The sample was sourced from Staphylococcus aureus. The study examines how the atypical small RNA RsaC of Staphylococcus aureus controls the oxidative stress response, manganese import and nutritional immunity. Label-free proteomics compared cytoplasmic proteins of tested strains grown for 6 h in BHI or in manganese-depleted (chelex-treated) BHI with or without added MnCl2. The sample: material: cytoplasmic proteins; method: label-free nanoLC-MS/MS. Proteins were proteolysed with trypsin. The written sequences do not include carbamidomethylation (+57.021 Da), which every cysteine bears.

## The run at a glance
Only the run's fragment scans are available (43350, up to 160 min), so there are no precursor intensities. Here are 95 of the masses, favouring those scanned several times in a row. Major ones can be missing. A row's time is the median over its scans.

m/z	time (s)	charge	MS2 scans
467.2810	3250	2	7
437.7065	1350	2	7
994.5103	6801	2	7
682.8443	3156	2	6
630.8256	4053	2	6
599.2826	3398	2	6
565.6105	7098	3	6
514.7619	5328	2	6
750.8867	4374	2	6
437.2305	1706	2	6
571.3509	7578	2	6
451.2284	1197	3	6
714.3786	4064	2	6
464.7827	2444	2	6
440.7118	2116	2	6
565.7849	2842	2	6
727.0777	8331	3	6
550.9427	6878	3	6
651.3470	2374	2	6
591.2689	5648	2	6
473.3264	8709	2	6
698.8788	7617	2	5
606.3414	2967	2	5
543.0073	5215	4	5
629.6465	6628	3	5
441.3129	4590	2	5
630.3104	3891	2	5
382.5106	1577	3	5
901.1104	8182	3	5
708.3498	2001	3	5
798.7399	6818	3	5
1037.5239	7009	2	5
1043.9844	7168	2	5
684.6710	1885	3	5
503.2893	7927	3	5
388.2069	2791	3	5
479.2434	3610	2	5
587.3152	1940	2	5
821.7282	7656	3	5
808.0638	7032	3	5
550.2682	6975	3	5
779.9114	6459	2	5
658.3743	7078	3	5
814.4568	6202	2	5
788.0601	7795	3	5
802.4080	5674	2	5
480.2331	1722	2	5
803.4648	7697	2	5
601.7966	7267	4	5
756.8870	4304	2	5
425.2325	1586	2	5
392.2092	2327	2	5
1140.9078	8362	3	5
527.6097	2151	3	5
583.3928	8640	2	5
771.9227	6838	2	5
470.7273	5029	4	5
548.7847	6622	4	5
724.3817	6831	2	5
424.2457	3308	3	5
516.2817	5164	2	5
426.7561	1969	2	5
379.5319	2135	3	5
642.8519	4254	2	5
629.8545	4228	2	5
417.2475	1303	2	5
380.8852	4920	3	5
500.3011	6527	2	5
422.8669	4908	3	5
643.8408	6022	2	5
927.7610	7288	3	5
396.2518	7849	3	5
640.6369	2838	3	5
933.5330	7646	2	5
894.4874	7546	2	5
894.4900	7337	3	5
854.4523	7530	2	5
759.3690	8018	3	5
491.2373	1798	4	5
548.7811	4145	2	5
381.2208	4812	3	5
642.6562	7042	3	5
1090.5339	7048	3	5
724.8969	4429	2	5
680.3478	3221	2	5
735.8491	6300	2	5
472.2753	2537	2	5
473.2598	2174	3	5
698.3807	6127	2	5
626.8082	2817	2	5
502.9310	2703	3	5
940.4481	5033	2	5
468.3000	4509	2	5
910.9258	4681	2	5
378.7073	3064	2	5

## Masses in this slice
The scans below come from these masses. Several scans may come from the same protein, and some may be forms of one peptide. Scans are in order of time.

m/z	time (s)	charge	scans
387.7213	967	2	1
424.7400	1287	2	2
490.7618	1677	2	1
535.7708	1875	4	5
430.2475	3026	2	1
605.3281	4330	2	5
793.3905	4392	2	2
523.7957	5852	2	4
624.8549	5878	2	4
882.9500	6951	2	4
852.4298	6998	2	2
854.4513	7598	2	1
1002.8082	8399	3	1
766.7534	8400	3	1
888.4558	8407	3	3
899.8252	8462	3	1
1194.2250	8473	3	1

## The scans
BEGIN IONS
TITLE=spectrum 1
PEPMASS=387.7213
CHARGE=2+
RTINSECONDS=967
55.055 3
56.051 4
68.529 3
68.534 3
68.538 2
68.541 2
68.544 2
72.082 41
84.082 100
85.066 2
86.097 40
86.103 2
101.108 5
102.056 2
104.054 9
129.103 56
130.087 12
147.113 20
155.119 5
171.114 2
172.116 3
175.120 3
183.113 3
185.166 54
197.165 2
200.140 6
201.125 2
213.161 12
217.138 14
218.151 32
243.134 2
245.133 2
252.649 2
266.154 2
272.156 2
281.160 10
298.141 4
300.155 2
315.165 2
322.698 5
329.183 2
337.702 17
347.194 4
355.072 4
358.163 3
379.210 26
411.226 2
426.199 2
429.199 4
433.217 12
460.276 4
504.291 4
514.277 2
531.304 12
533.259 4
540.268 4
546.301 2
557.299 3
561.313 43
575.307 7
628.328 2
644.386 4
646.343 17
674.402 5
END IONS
Match: KADIEAK
Certainty: very high
Peak assignments: 84.08 immonium K-NH3, 86.10 immonium L/I, 101.11 a1, 102.06 immonium E, 129.10 y1-H2O, 130.09 y1-NH3, 147.11 y1, 183.11 b2-NH3, 200.14 b2, 201.13 y2-NH3, 218.15 y2, 298.14 b3-NH3, 300.16 internal-ADI, 315.17 b3, 329.18 y3-H2O, 347.19 y3, 358.16 internal-DIE, 379.21 precursor-NH3^2, 411.23 b4-NH3, 429.20 internal-ADIE, 460.28 y4, 540.27 b5-NH3, 557.30 b5, 575.31 y5, 628.33 b6, 646.34 y6

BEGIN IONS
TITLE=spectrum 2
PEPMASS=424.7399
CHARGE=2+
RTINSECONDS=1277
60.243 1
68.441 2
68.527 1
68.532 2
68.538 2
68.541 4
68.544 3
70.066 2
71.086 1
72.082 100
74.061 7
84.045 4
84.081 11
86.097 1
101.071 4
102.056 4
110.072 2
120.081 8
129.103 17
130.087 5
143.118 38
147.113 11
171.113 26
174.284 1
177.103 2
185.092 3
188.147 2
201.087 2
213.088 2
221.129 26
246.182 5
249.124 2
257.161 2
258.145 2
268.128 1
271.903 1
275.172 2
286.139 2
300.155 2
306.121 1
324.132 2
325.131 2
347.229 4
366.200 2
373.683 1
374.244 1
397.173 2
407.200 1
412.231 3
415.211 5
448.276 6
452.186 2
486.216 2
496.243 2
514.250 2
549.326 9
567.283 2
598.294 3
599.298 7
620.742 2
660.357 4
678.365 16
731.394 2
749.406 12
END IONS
Match: VAETTTVK
Certainty: very high
Peak assignments: 72.08 immonium V, 74.06 immonium T, 84.05 immonium E-H2O, 84.08 immonium K-NH3, 102.06 immonium E, 129.10 y1-H2O, 130.09 y1-NH3, 143.12 a2, 147.11 y1, 171.11 b2, 201.09 internal-AE, 246.18 y2, 300.16 b3, 347.23 y3, 366.20 y7-H2O^2, 448.28 y4, 549.33 y5, 660.36 y6-H2O, 678.37 y6, 731.39 y7-H2O, 749.41 y7

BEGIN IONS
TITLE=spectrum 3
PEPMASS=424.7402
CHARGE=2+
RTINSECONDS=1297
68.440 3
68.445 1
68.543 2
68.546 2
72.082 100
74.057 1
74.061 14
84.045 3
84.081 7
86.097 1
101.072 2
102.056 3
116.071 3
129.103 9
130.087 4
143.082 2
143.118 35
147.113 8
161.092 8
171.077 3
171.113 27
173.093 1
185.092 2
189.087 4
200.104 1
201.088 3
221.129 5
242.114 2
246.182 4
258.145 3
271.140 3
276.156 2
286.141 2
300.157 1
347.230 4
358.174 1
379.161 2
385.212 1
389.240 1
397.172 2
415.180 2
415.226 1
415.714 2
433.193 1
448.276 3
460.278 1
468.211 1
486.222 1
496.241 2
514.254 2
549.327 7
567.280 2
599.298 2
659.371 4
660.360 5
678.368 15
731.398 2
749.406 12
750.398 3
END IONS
The same precursor as scan 2 and at about the same time. Shared peaks include that scan's b3, y1, y2, y3, y4, y5, y6 and y7.
Match: VAETTTVK
Certainty: very high
Peak assignments: 72.08 immonium V, 74.06 immonium T, 84.05 immonium E-H2O, 84.08 immonium K-NH3, 102.06 immonium E, 129.10 y1-H2O, 130.09 y1-NH3, 143.12 a2, 147.11 y1, 171.11 b2, 173.09 internal-AE-CO, 201.09 internal-AE, 246.18 y2, 300.16 b3, 347.23 y3, 433.19 internal-ETTT, 448.28 y4, 549.33 y5, 660.36 y6-H2O, 678.37 y6, 731.40 y7-H2O, 749.41 y7

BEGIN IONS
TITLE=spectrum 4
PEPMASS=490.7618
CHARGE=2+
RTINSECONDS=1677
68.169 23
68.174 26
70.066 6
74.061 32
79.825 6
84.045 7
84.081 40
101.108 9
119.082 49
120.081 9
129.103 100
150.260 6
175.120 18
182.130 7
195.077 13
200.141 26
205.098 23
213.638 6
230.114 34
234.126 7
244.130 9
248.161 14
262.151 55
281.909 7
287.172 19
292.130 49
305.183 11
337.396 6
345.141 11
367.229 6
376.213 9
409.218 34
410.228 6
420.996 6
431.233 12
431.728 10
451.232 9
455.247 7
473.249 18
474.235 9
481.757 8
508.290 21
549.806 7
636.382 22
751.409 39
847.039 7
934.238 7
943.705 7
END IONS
Match: TQDKVYAR
Certainty: very high
Peak assignments: 74.06 a1, 84.05 immonium Q-NH3, 84.08 immonium K-NH3, 101.11 immonium K, 175.12 y1, 230.11 b2, 345.14 b3, 376.21 y6^2, 409.22 y3, 431.23 y7-H2O^2, 431.73 y7-NH3^2, 481.76 precursor-H2O^2, 508.29 y4, 636.38 y5, 751.41 y6

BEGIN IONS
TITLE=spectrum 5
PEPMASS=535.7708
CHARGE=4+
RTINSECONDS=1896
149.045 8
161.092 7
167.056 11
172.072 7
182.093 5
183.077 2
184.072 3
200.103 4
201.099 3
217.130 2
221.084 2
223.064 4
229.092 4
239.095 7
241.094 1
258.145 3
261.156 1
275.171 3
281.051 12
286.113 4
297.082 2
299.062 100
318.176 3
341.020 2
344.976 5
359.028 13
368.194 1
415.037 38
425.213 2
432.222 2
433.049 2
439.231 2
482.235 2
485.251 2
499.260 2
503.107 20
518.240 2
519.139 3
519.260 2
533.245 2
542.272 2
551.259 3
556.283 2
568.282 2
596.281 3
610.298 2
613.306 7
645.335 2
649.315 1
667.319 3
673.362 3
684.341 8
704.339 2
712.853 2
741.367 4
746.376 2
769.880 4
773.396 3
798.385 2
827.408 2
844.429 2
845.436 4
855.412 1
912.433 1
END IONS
Match: no confident match

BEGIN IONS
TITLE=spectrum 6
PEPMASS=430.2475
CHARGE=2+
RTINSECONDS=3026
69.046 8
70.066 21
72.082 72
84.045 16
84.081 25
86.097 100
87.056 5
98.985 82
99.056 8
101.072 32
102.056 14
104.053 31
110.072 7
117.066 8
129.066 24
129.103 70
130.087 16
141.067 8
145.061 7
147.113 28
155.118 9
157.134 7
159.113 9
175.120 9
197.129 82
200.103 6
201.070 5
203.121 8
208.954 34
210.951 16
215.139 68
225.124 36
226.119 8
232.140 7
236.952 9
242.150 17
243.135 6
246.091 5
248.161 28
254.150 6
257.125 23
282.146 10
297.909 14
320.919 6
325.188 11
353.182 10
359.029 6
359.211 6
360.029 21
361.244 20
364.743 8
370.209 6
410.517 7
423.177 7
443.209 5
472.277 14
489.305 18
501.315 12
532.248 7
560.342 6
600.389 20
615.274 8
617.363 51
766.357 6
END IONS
Match: ELGAQLTK
Certainty: very high
Peak assignments: 84.05 immonium E-H2O, 84.08 immonium K-NH3, 86.10 immonium L/I, 101.07 immonium Q, 102.06 a1, 129.10 y1-H2O, 130.09 y1-NH3, 147.11 y1, 215.14 a2, 225.12 b2-H2O, 242.15 internal-LGA, 243.14 b2, 248.16 y2, 257.13 internal-GAQ, 282.15 b3-H2O, 353.18 b4-H2O, 361.24 y3, 370.21 internal-LGAQ, 472.28 y4-NH3, 489.31 y4, 560.34 y5, 617.36 y6

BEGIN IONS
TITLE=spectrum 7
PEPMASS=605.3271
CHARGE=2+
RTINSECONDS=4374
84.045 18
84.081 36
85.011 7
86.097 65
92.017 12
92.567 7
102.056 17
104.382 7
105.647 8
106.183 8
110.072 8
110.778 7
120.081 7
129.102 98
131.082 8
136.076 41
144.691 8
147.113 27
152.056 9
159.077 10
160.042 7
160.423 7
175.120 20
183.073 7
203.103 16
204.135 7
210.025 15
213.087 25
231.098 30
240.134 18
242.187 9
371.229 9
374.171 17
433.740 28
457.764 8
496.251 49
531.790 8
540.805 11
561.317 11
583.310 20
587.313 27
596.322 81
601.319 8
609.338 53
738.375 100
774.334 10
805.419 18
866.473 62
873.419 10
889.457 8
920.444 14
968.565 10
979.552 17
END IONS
Match: ETIKEIGYTR
Certainty: very high
Peak assignments: 84.05 immonium E-H2O, 84.08 immonium K-NH3, 86.10 immonium L/I, 102.06 a1, 136.08 immonium Y, 175.12 y1, 203.10 a2, 213.09 b2-H2O, 231.10 b2, 242.19 internal-IK, 371.23 internal-IKE, 433.74 y7^2, 496.25 y4, 540.81 y9^2, 583.31 b5-H2O, 596.32 precursor-H2O^2, 601.32 b5, 609.34 y5, 738.38 y6, 866.47 y7, 979.55 y8

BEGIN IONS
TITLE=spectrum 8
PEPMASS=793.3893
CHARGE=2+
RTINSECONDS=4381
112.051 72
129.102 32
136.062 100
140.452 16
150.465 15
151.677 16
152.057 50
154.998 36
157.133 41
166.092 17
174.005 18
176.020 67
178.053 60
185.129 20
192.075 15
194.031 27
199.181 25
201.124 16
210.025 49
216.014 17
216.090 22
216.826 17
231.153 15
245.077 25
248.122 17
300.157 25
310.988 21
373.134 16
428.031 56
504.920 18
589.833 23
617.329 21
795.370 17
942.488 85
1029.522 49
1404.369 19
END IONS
Match: AIDEQSPDIAQGVDK
Certainty: high
Peak assignments: 129.10 y1-H2O, 157.13 a2, 185.13 b2, 300.16 b3, 373.13 internal-DEQ, 617.33 y6, 942.49 y9, 1029.52 y10

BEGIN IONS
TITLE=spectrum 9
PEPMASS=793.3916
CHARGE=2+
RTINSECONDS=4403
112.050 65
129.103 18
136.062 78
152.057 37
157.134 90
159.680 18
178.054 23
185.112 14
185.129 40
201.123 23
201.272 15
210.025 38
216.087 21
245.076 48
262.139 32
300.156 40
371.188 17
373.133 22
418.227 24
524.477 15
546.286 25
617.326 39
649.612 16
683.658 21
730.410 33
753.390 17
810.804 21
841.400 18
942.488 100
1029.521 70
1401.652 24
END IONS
The same precursor as scan 8 and at about the same time. Shared peaks include that scan's b2, b3, y6, y9 and y10.
Match: AIDEQSPDIAQGVDK
Certainty: very high
Peak assignments: 129.10 y1-H2O, 157.13 a2, 185.13 b2, 245.08 internal-DE, 262.14 y2, 300.16 b3, 373.13 internal-DEQ, 418.23 y4, 546.29 y5, 617.33 y6, 730.41 y7, 942.49 y9, 1029.52 y10, 1401.65 y13

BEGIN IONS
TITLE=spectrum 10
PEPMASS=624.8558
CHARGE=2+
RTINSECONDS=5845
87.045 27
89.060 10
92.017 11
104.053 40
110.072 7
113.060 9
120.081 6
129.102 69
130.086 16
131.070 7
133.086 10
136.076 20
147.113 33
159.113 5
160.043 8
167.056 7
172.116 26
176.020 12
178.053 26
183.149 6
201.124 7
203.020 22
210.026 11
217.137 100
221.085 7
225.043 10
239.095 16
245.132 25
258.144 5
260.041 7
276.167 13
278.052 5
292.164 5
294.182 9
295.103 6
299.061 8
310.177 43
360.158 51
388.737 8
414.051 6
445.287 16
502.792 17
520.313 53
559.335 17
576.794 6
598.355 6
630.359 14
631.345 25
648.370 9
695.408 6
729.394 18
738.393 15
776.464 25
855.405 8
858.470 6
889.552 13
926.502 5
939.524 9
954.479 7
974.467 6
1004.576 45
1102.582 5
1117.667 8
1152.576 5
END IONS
Match: MLDLKQPIYK
Certainty: very high
Peak assignments: 104.05 immonium M, 129.10 y1-H2O, 130.09 y1-NH3, 136.08 immonium Y, 147.11 y1, 217.14 a2, 245.13 b2, 292.16 b5-H2O^2, 310.18 y2, 360.16 b3, 388.74 y6^2, 502.79 y8^2, 520.31 y4, 559.34 y9^2, 631.35 y5-NH3, 648.37 y5, 729.39 b6, 776.46 y6, 889.55 y7, 939.52 b8, 1004.58 y8, 1117.67 y9

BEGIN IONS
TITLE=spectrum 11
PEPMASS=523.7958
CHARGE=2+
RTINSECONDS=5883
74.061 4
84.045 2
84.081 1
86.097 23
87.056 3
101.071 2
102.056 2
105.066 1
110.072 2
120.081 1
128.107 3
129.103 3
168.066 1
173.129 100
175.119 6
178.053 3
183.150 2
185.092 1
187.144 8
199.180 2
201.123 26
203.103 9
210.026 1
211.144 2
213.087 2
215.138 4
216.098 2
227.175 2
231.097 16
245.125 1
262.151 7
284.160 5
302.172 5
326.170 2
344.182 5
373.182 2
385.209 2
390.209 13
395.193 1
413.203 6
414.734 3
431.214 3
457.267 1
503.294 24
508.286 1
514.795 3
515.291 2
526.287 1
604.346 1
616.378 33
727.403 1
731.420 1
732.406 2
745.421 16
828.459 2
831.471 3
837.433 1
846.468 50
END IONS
Match: SITELLQSR
Certainty: very high
Peak assignments: 74.06 immonium T, 84.05 immonium E-H2O, 86.10 immonium L/I, 101.07 immonium Q, 102.06 immonium E, 173.13 a2, 175.12 y1, 187.14 internal-IT-CO, 199.18 internal-LL-CO, 201.12 b2, 203.10 internal-TE-CO, 213.09 internal-TE-H2O, 215.14 internal-IT, 216.10 internal-QS, 227.18 internal-LL, 231.10 internal-TE, 245.13 y2-NH3, 262.15 y2, 284.16 b3-H2O, 302.17 b3, 326.17 internal-ITE-H2O, 344.18 internal-ITE, 373.18 y3-NH3, 390.21 y3, 413.20 b4-H2O, 414.73 y7-H2O^2, 431.21 b4, 457.27 internal-ITEL, 503.29 y4, 514.80 precursor-H2O^2, 526.29 b5-H2O, 616.38 y5, 745.42 y6, 828.46 y7-H2O, 846.47 y7

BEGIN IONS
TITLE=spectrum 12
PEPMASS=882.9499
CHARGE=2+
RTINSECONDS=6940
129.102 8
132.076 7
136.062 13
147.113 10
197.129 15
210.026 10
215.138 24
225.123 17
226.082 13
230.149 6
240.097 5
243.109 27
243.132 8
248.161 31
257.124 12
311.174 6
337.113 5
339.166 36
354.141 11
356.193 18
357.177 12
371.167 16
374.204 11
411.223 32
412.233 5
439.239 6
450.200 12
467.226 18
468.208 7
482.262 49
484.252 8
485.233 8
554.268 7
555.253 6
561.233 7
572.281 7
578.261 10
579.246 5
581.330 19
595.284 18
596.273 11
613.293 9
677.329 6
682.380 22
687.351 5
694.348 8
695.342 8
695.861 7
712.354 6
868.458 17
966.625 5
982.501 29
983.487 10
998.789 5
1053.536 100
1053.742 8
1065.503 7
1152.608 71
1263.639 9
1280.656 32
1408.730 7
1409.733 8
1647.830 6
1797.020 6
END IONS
Match: ELNQQVANWTVAYTK
Certainty: very high
Peak assignments: 129.10 y1-H2O, 147.11 y1, 215.14 a2, 225.12 b2-H2O, 230.15 y2-H2O, 243.11 internal-NQ, 243.13 b2, 248.16 y2, 257.12 internal-QQ, 339.17 b3-H2O, 356.19 internal-LNQ, 357.18 b3, 371.17 internal-NQQ, 411.22 y3, 467.23 b4-H2O, 468.21 b4-NH3, 482.26 y4, 484.25 internal-LNQQ, 485.23 b4, 581.33 y5, 595.28 b5-H2O, 596.27 b5-NH3, 613.29 b5, 682.38 y6, 694.35 b6-H2O, 695.34 b6-NH3, 695.86 y12-H2O^2, 712.35 b6, 868.46 y7, 982.50 y8, 1053.54 y9, 1065.50 b9-H2O, 1152.61 y10, 1263.64 y11-NH3, 1280.66 y11, 1408.73 y12, 1409.73 y12 13C

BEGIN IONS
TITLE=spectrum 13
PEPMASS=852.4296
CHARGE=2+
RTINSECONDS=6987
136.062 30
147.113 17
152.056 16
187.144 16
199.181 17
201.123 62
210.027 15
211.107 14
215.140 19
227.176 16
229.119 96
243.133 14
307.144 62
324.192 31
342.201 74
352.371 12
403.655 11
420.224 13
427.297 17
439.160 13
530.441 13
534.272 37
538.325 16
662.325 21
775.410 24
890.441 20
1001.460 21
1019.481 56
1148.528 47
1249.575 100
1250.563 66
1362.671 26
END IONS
Match: EVLLTEEDIQNICK
Certainty: very high
Peak assignments: 147.11 y1, 187.14 internal-LT-CO, 199.18 internal-LL-CO, 201.12 a2, 211.11 b2-H2O, 215.14 internal-LT, 227.18 internal-LL, 229.12 b2, 307.14 y2, 324.19 b3-H2O, 342.20 b3, 420.22 y3, 534.27 y4, 538.33 b5-H2O, 662.33 y5, 775.41 y6, 890.44 y7, 1019.48 y8, 1148.53 y9, 1249.58 y10, 1362.67 y11

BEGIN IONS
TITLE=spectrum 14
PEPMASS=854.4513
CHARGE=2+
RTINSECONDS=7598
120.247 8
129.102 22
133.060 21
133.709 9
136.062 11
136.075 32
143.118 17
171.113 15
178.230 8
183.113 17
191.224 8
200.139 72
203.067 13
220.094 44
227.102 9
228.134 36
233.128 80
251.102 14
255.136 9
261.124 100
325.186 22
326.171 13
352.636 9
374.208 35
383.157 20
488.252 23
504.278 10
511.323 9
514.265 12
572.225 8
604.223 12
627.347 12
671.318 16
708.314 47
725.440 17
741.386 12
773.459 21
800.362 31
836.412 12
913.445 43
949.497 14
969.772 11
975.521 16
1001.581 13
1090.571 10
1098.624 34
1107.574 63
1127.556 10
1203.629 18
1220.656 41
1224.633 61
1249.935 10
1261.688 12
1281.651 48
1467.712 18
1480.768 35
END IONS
Match: NLPYIGTLKPEVYSN
Certainty: very high
Peak assignments: 133.06 y1, 136.08 immonium Y, 200.14 a2, 203.07 y2-NH3, 220.09 y2, 228.13 b2, 325.19 b3, 326.17 internal-PEV, 374.21 internal-LPY, 383.16 y3, 488.25 b4, 708.31 y6, 741.39 b7-H2O, 836.41 y7, 949.50 y8, 1107.57 y10, 1203.63 y11-NH3, 1220.66 y11, 1480.77 y13

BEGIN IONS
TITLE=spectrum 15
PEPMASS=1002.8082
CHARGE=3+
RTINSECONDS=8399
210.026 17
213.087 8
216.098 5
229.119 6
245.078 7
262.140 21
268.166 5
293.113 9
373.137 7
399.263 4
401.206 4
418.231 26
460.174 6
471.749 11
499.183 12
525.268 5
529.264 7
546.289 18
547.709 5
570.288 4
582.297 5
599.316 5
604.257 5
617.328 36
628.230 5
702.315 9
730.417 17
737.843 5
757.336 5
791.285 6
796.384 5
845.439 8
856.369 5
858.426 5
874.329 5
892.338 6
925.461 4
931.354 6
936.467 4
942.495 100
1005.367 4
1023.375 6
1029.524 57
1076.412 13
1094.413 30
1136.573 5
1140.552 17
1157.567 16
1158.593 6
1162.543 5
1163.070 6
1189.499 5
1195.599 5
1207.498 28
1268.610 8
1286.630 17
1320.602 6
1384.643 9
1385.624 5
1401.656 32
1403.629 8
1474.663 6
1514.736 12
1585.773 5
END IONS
Relative to scan 9, this peptide measures about 1420.63 Da heavier. The peaks in common include scan 9's y2, y4, y5, y6, y7, y9, y10 and y13.
Match: YGYDYETMAILTAIDEQSPDIAQGVDK
Certainty: high
Peak assignments: 213.09 internal-PD, 216.10 internal-QS, 229.12 internal-ID, 245.08 internal-DE, 262.14 y2, 293.11 internal-YE, 373.14 internal-DEQ, 399.26 internal-AILT, 401.21 y4-NH3, 418.23 y4, 471.75 y9^2, 499.18 b4, 525.27 internal-PDIAQ, 529.26 y5-NH3, 546.29 y5, 570.29 y11-H2O^2, 599.32 y6-H2O, 617.33 y6, 730.42 y7, 791.29 b6, 845.44 y8, 874.33 b7-H2O, 892.34 b7, 925.46 y9-NH3, 942.50 y9, 1005.37 b8-H2O, 1023.38 b8, 1029.52 y10, 1076.41 b9-H2O, 1094.41 b9, 1140.55 y11-NH3, 1189.50 b10-H2O, 1207.50 b10, 1268.61 y12-H2O, 1286.63 y12, 1401.66 y13, 1403.63 b12-H2O, 1474.66 b13-H2O, 1514.74 y14, 1585.77 y15

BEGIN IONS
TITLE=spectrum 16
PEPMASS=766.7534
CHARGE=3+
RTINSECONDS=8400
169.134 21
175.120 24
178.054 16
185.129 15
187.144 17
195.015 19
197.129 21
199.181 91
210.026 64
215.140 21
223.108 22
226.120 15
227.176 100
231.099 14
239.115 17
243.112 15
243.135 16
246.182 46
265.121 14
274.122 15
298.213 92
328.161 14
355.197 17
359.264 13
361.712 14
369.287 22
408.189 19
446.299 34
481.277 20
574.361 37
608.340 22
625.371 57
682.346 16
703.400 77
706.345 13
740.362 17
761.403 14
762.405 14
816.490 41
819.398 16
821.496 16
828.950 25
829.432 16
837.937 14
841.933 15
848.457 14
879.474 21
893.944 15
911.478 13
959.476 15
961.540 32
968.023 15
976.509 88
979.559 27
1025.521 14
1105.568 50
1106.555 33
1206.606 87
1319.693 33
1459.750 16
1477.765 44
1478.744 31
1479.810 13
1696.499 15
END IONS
Match: ILAVGGNPVGTLTECLEQSIVK
Certainty: very high
Peak assignments: 169.13 internal-PV-CO, 185.13 internal-LA, 197.13 internal-PV, 199.18 a2, 215.14 y4-NH3^2, 227.18 b2, 231.10 internal-TE, 243.14 internal-LE, 246.18 y2, 274.12 internal-CL, 298.21 b3, 328.16 internal-VGGN, 355.20 internal-PVGT, 359.26 y3, 446.30 y4, 574.36 y5, 608.34 b7-NH3, 625.37 b7, 703.40 y6, 816.49 y7, 821.50 b9, 959.48 y8-NH3, 961.54 b11-H2O, 976.51 y8, 979.56 b11, 1105.57 y9, 1206.61 y10, 1319.69 y11, 1459.75 y13-H2O, 1477.77 y13

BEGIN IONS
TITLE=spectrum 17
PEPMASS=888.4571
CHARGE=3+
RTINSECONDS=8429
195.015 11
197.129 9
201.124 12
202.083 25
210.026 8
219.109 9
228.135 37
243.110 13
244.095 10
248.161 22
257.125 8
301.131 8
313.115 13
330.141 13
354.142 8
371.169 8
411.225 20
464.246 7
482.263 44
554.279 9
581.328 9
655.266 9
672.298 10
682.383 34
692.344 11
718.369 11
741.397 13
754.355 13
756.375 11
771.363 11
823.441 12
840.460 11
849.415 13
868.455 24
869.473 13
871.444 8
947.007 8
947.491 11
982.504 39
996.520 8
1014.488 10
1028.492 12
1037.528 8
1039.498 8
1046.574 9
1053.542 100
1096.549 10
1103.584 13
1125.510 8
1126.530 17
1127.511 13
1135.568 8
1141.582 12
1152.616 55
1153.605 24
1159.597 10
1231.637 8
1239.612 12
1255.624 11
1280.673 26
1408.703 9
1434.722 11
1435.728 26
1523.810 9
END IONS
Compared with scan 12, the neutral mass is about 898.46 Da heavier. The peaks in common include scan 12's y5, y6, y7, y8, y9, y10, y11 and y12. Moved by the same mass: that scan's b2 to 1141.58 (b10 here), b3 to 1255.62 (b11 here).
Match: SNQQDVVKELNQQVANWTVAYTK
Certainty: very high
Peak assignments: 201.12 internal-TV, 202.08 b2, 228.14 internal-LN, 243.11 internal-NQ, 244.10 internal-QD, 248.16 y2, 257.13 internal-QQ, 301.13 internal-NW, 313.12 b3-NH3, 330.14 b3, 371.17 internal-NQQ, 411.23 y3, 464.25 y4-H2O, 482.26 y4, 581.33 y5, 655.27 b6-NH3, 672.30 b6, 682.38 y6, 692.34 b12^2, 756.38 b13^2, 771.36 b7, 868.46 y7, 947.01 y16^2, 982.50 y8, 996.52 y17^2, 1028.49 b9, 1053.54 y9, 1103.58 y19^2, 1135.57 y10-NH3, 1141.58 b10, 1152.62 y10, 1231.64 y21^2, 1255.62 b11, 1280.67 y11, 1408.70 y12

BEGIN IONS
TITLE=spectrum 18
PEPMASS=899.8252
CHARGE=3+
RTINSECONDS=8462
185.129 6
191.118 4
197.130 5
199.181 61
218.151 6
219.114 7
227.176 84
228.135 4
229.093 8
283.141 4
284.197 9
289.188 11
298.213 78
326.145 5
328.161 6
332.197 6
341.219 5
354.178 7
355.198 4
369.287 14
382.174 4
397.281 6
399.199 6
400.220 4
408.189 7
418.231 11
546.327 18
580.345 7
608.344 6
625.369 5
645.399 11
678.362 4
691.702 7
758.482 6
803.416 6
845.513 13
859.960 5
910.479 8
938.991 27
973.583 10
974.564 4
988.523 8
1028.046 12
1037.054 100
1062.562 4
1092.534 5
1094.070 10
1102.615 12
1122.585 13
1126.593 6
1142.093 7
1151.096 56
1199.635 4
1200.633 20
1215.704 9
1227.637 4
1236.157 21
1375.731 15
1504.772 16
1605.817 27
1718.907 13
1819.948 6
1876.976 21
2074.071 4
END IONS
Compared with scan 16, this peptide measures about 399.22 Da heavier. The peaks in common include scan 16's b2, b3 and b7. Shifted by that mass: that scan's y2 to 645.40 (y6 here), y3 to 758.48 (y7 here), y4 to 845.51 (y8 here), y6 to 1102.62 (y10 here), y7 to 1215.70 (y11 here).
Match: ILAVGGNPVGTLTECLEQSIVKEAAK
Certainty: very high
Peak assignments: 185.13 internal-LA, 197.13 internal-PV, 199.18 a2, 218.15 y2, 227.18 b2, 228.14 internal-AVG, 229.09 internal-GGN, 284.20 internal-LAV, 289.19 y3, 298.21 b3, 326.15 internal-GGNP, 328.16 internal-VGGN, 341.22 internal-LAVG, 355.20 internal-PVGT, 369.29 a4, 397.28 b4, 400.22 y4-H2O, 418.23 y4, 546.33 y5, 625.37 b7, 645.40 y6, 758.48 y7, 803.42 y14^2, 845.51 y8, 859.96 y15^2, 910.48 y16^2, 938.99 y17^2, 988.52 y18^2, 1028.05 y19-H2O^2, 1037.05 y19^2, 1094.07 y20^2, 1102.62 y10, 1122.59 y21^2, 1142.09 y22-H2O^2, 1151.10 y22^2, 1200.63 y23^2, 1215.70 y11, 1227.64 y24-NH3^2, 1236.16 y24^2, 1375.73 y12, 1504.77 y13, 1605.82 y14, 1718.91 y15, 1819.95 y16, 1876.98 y17

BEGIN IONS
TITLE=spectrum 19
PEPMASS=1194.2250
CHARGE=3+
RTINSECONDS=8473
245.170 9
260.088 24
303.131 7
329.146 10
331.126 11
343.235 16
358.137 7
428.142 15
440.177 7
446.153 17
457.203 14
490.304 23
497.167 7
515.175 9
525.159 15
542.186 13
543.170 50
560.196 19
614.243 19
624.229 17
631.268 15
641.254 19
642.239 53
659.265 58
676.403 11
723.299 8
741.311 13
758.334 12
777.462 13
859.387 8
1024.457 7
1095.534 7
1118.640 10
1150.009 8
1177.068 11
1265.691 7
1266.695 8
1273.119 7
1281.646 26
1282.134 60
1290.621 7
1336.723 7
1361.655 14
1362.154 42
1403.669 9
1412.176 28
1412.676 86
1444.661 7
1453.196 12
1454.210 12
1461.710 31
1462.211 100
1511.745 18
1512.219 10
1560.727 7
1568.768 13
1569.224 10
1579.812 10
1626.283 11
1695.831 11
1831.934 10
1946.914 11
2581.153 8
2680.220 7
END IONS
Match: SDGADNVVTCPLYELDHDENAFNNLTSVFVPK
Certainty: very high
Peak assignments: 260.09 b3, 303.13 a4, 329.15 internal-DNV, 331.13 b4, 343.24 y3, 358.14 internal-GADN, 428.14 b5-H2O, 446.15 b5, 490.30 y4, 497.17 internal-DHDE, 542.19 b6-H2O, 543.17 b6-NH3, 560.20 b6, 631.27 a7, 641.25 b7-H2O, 642.24 b7-NH3, 659.27 b7, 676.40 y6, 741.31 b8-NH3, 758.33 b8, 777.46 y7, 859.39 b9, 1265.69 y11, 1266.70 y11 13C, 1273.12 y22-NH3^2, 1281.65 y22^2, 1336.72 y12, 1361.66 y23^2, 1362.15 y23^2 13C, 1403.67 y24-NH3^2, 1412.18 y24^2, 1412.68 y24^2 13C, 1453.20 y25-NH3^2, 1461.71 y25^2, 1462.21 y25^2 13C, 1579.81 y14, 1946.91 y17

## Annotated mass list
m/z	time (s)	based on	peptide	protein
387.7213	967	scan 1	KADIEAK	hpt
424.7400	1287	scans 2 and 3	VAETTTVK	Nucleotide pyrophosphohydrolase (A0A641A3B1)
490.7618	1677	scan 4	TQDKVYAR	Nucleotide pyrophosphohydrolase (A0A641A3B1)
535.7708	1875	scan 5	unknown	-
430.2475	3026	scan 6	ELGAQLTK	hpt
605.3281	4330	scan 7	ETIKEIGYTR	metK
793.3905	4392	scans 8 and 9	AIDEQSPDIAQGVDK	metK
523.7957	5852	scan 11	SITELLQSR	hpt
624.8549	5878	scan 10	MLDLKQPIYK	metK
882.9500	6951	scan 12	ELNQQVANWTVAYTK	dps
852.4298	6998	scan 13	EVLLTEEDIQNICK	hpt
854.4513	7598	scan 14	NLPYIGTLKPEVYSN	hpt
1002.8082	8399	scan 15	YGYDYETMAILTAIDEQSPDIAQGVDK	metK
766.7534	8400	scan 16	ILAVGGNPVGTLTECLEQSIVK	dps
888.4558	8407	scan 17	SNQQDVVKELNQQVANWTVAYTK	dps
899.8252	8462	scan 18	ILAVGGNPVGTLTECLEQSIVKEAAK	dps
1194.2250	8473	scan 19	SDGADNVVTCPLYELDHDENAFNNLTSVFVPK	Nucleotide pyrophosphohydrolase (A0A641A3B1)

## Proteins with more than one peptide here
- Scans 1, 6, 11, 13 and 14: 5 peptides of Hypoxanthine-guanine phosphoribosyltransferase (hpt, P65827). These scans cover residues 7-28, 109-117, 135-141 and 165-179 of its 179 residues.
- Scans 2, 3, 4 and 19: 3 peptides of Nucleotide pyrophosphohydrolase (D7S40_13900, A0A641A3B1). These scans cover residues 28-35, 94-101 and 193-224 of its 397 residues.
- Scans 7, 8, 9, 10 and 15: 4 peptides of S-adenosylmethionine synthase (metK, P66766). These scans cover residues 73-82, 85-111 and 357-366 of its 398 residues.
- Scans 12, 16, 17 and 18: 4 peptides of DNA starvation/stationary phase protection protein (dps, W8TUK8). These scans cover residues 2-24 and 62-87 of its 147 residues.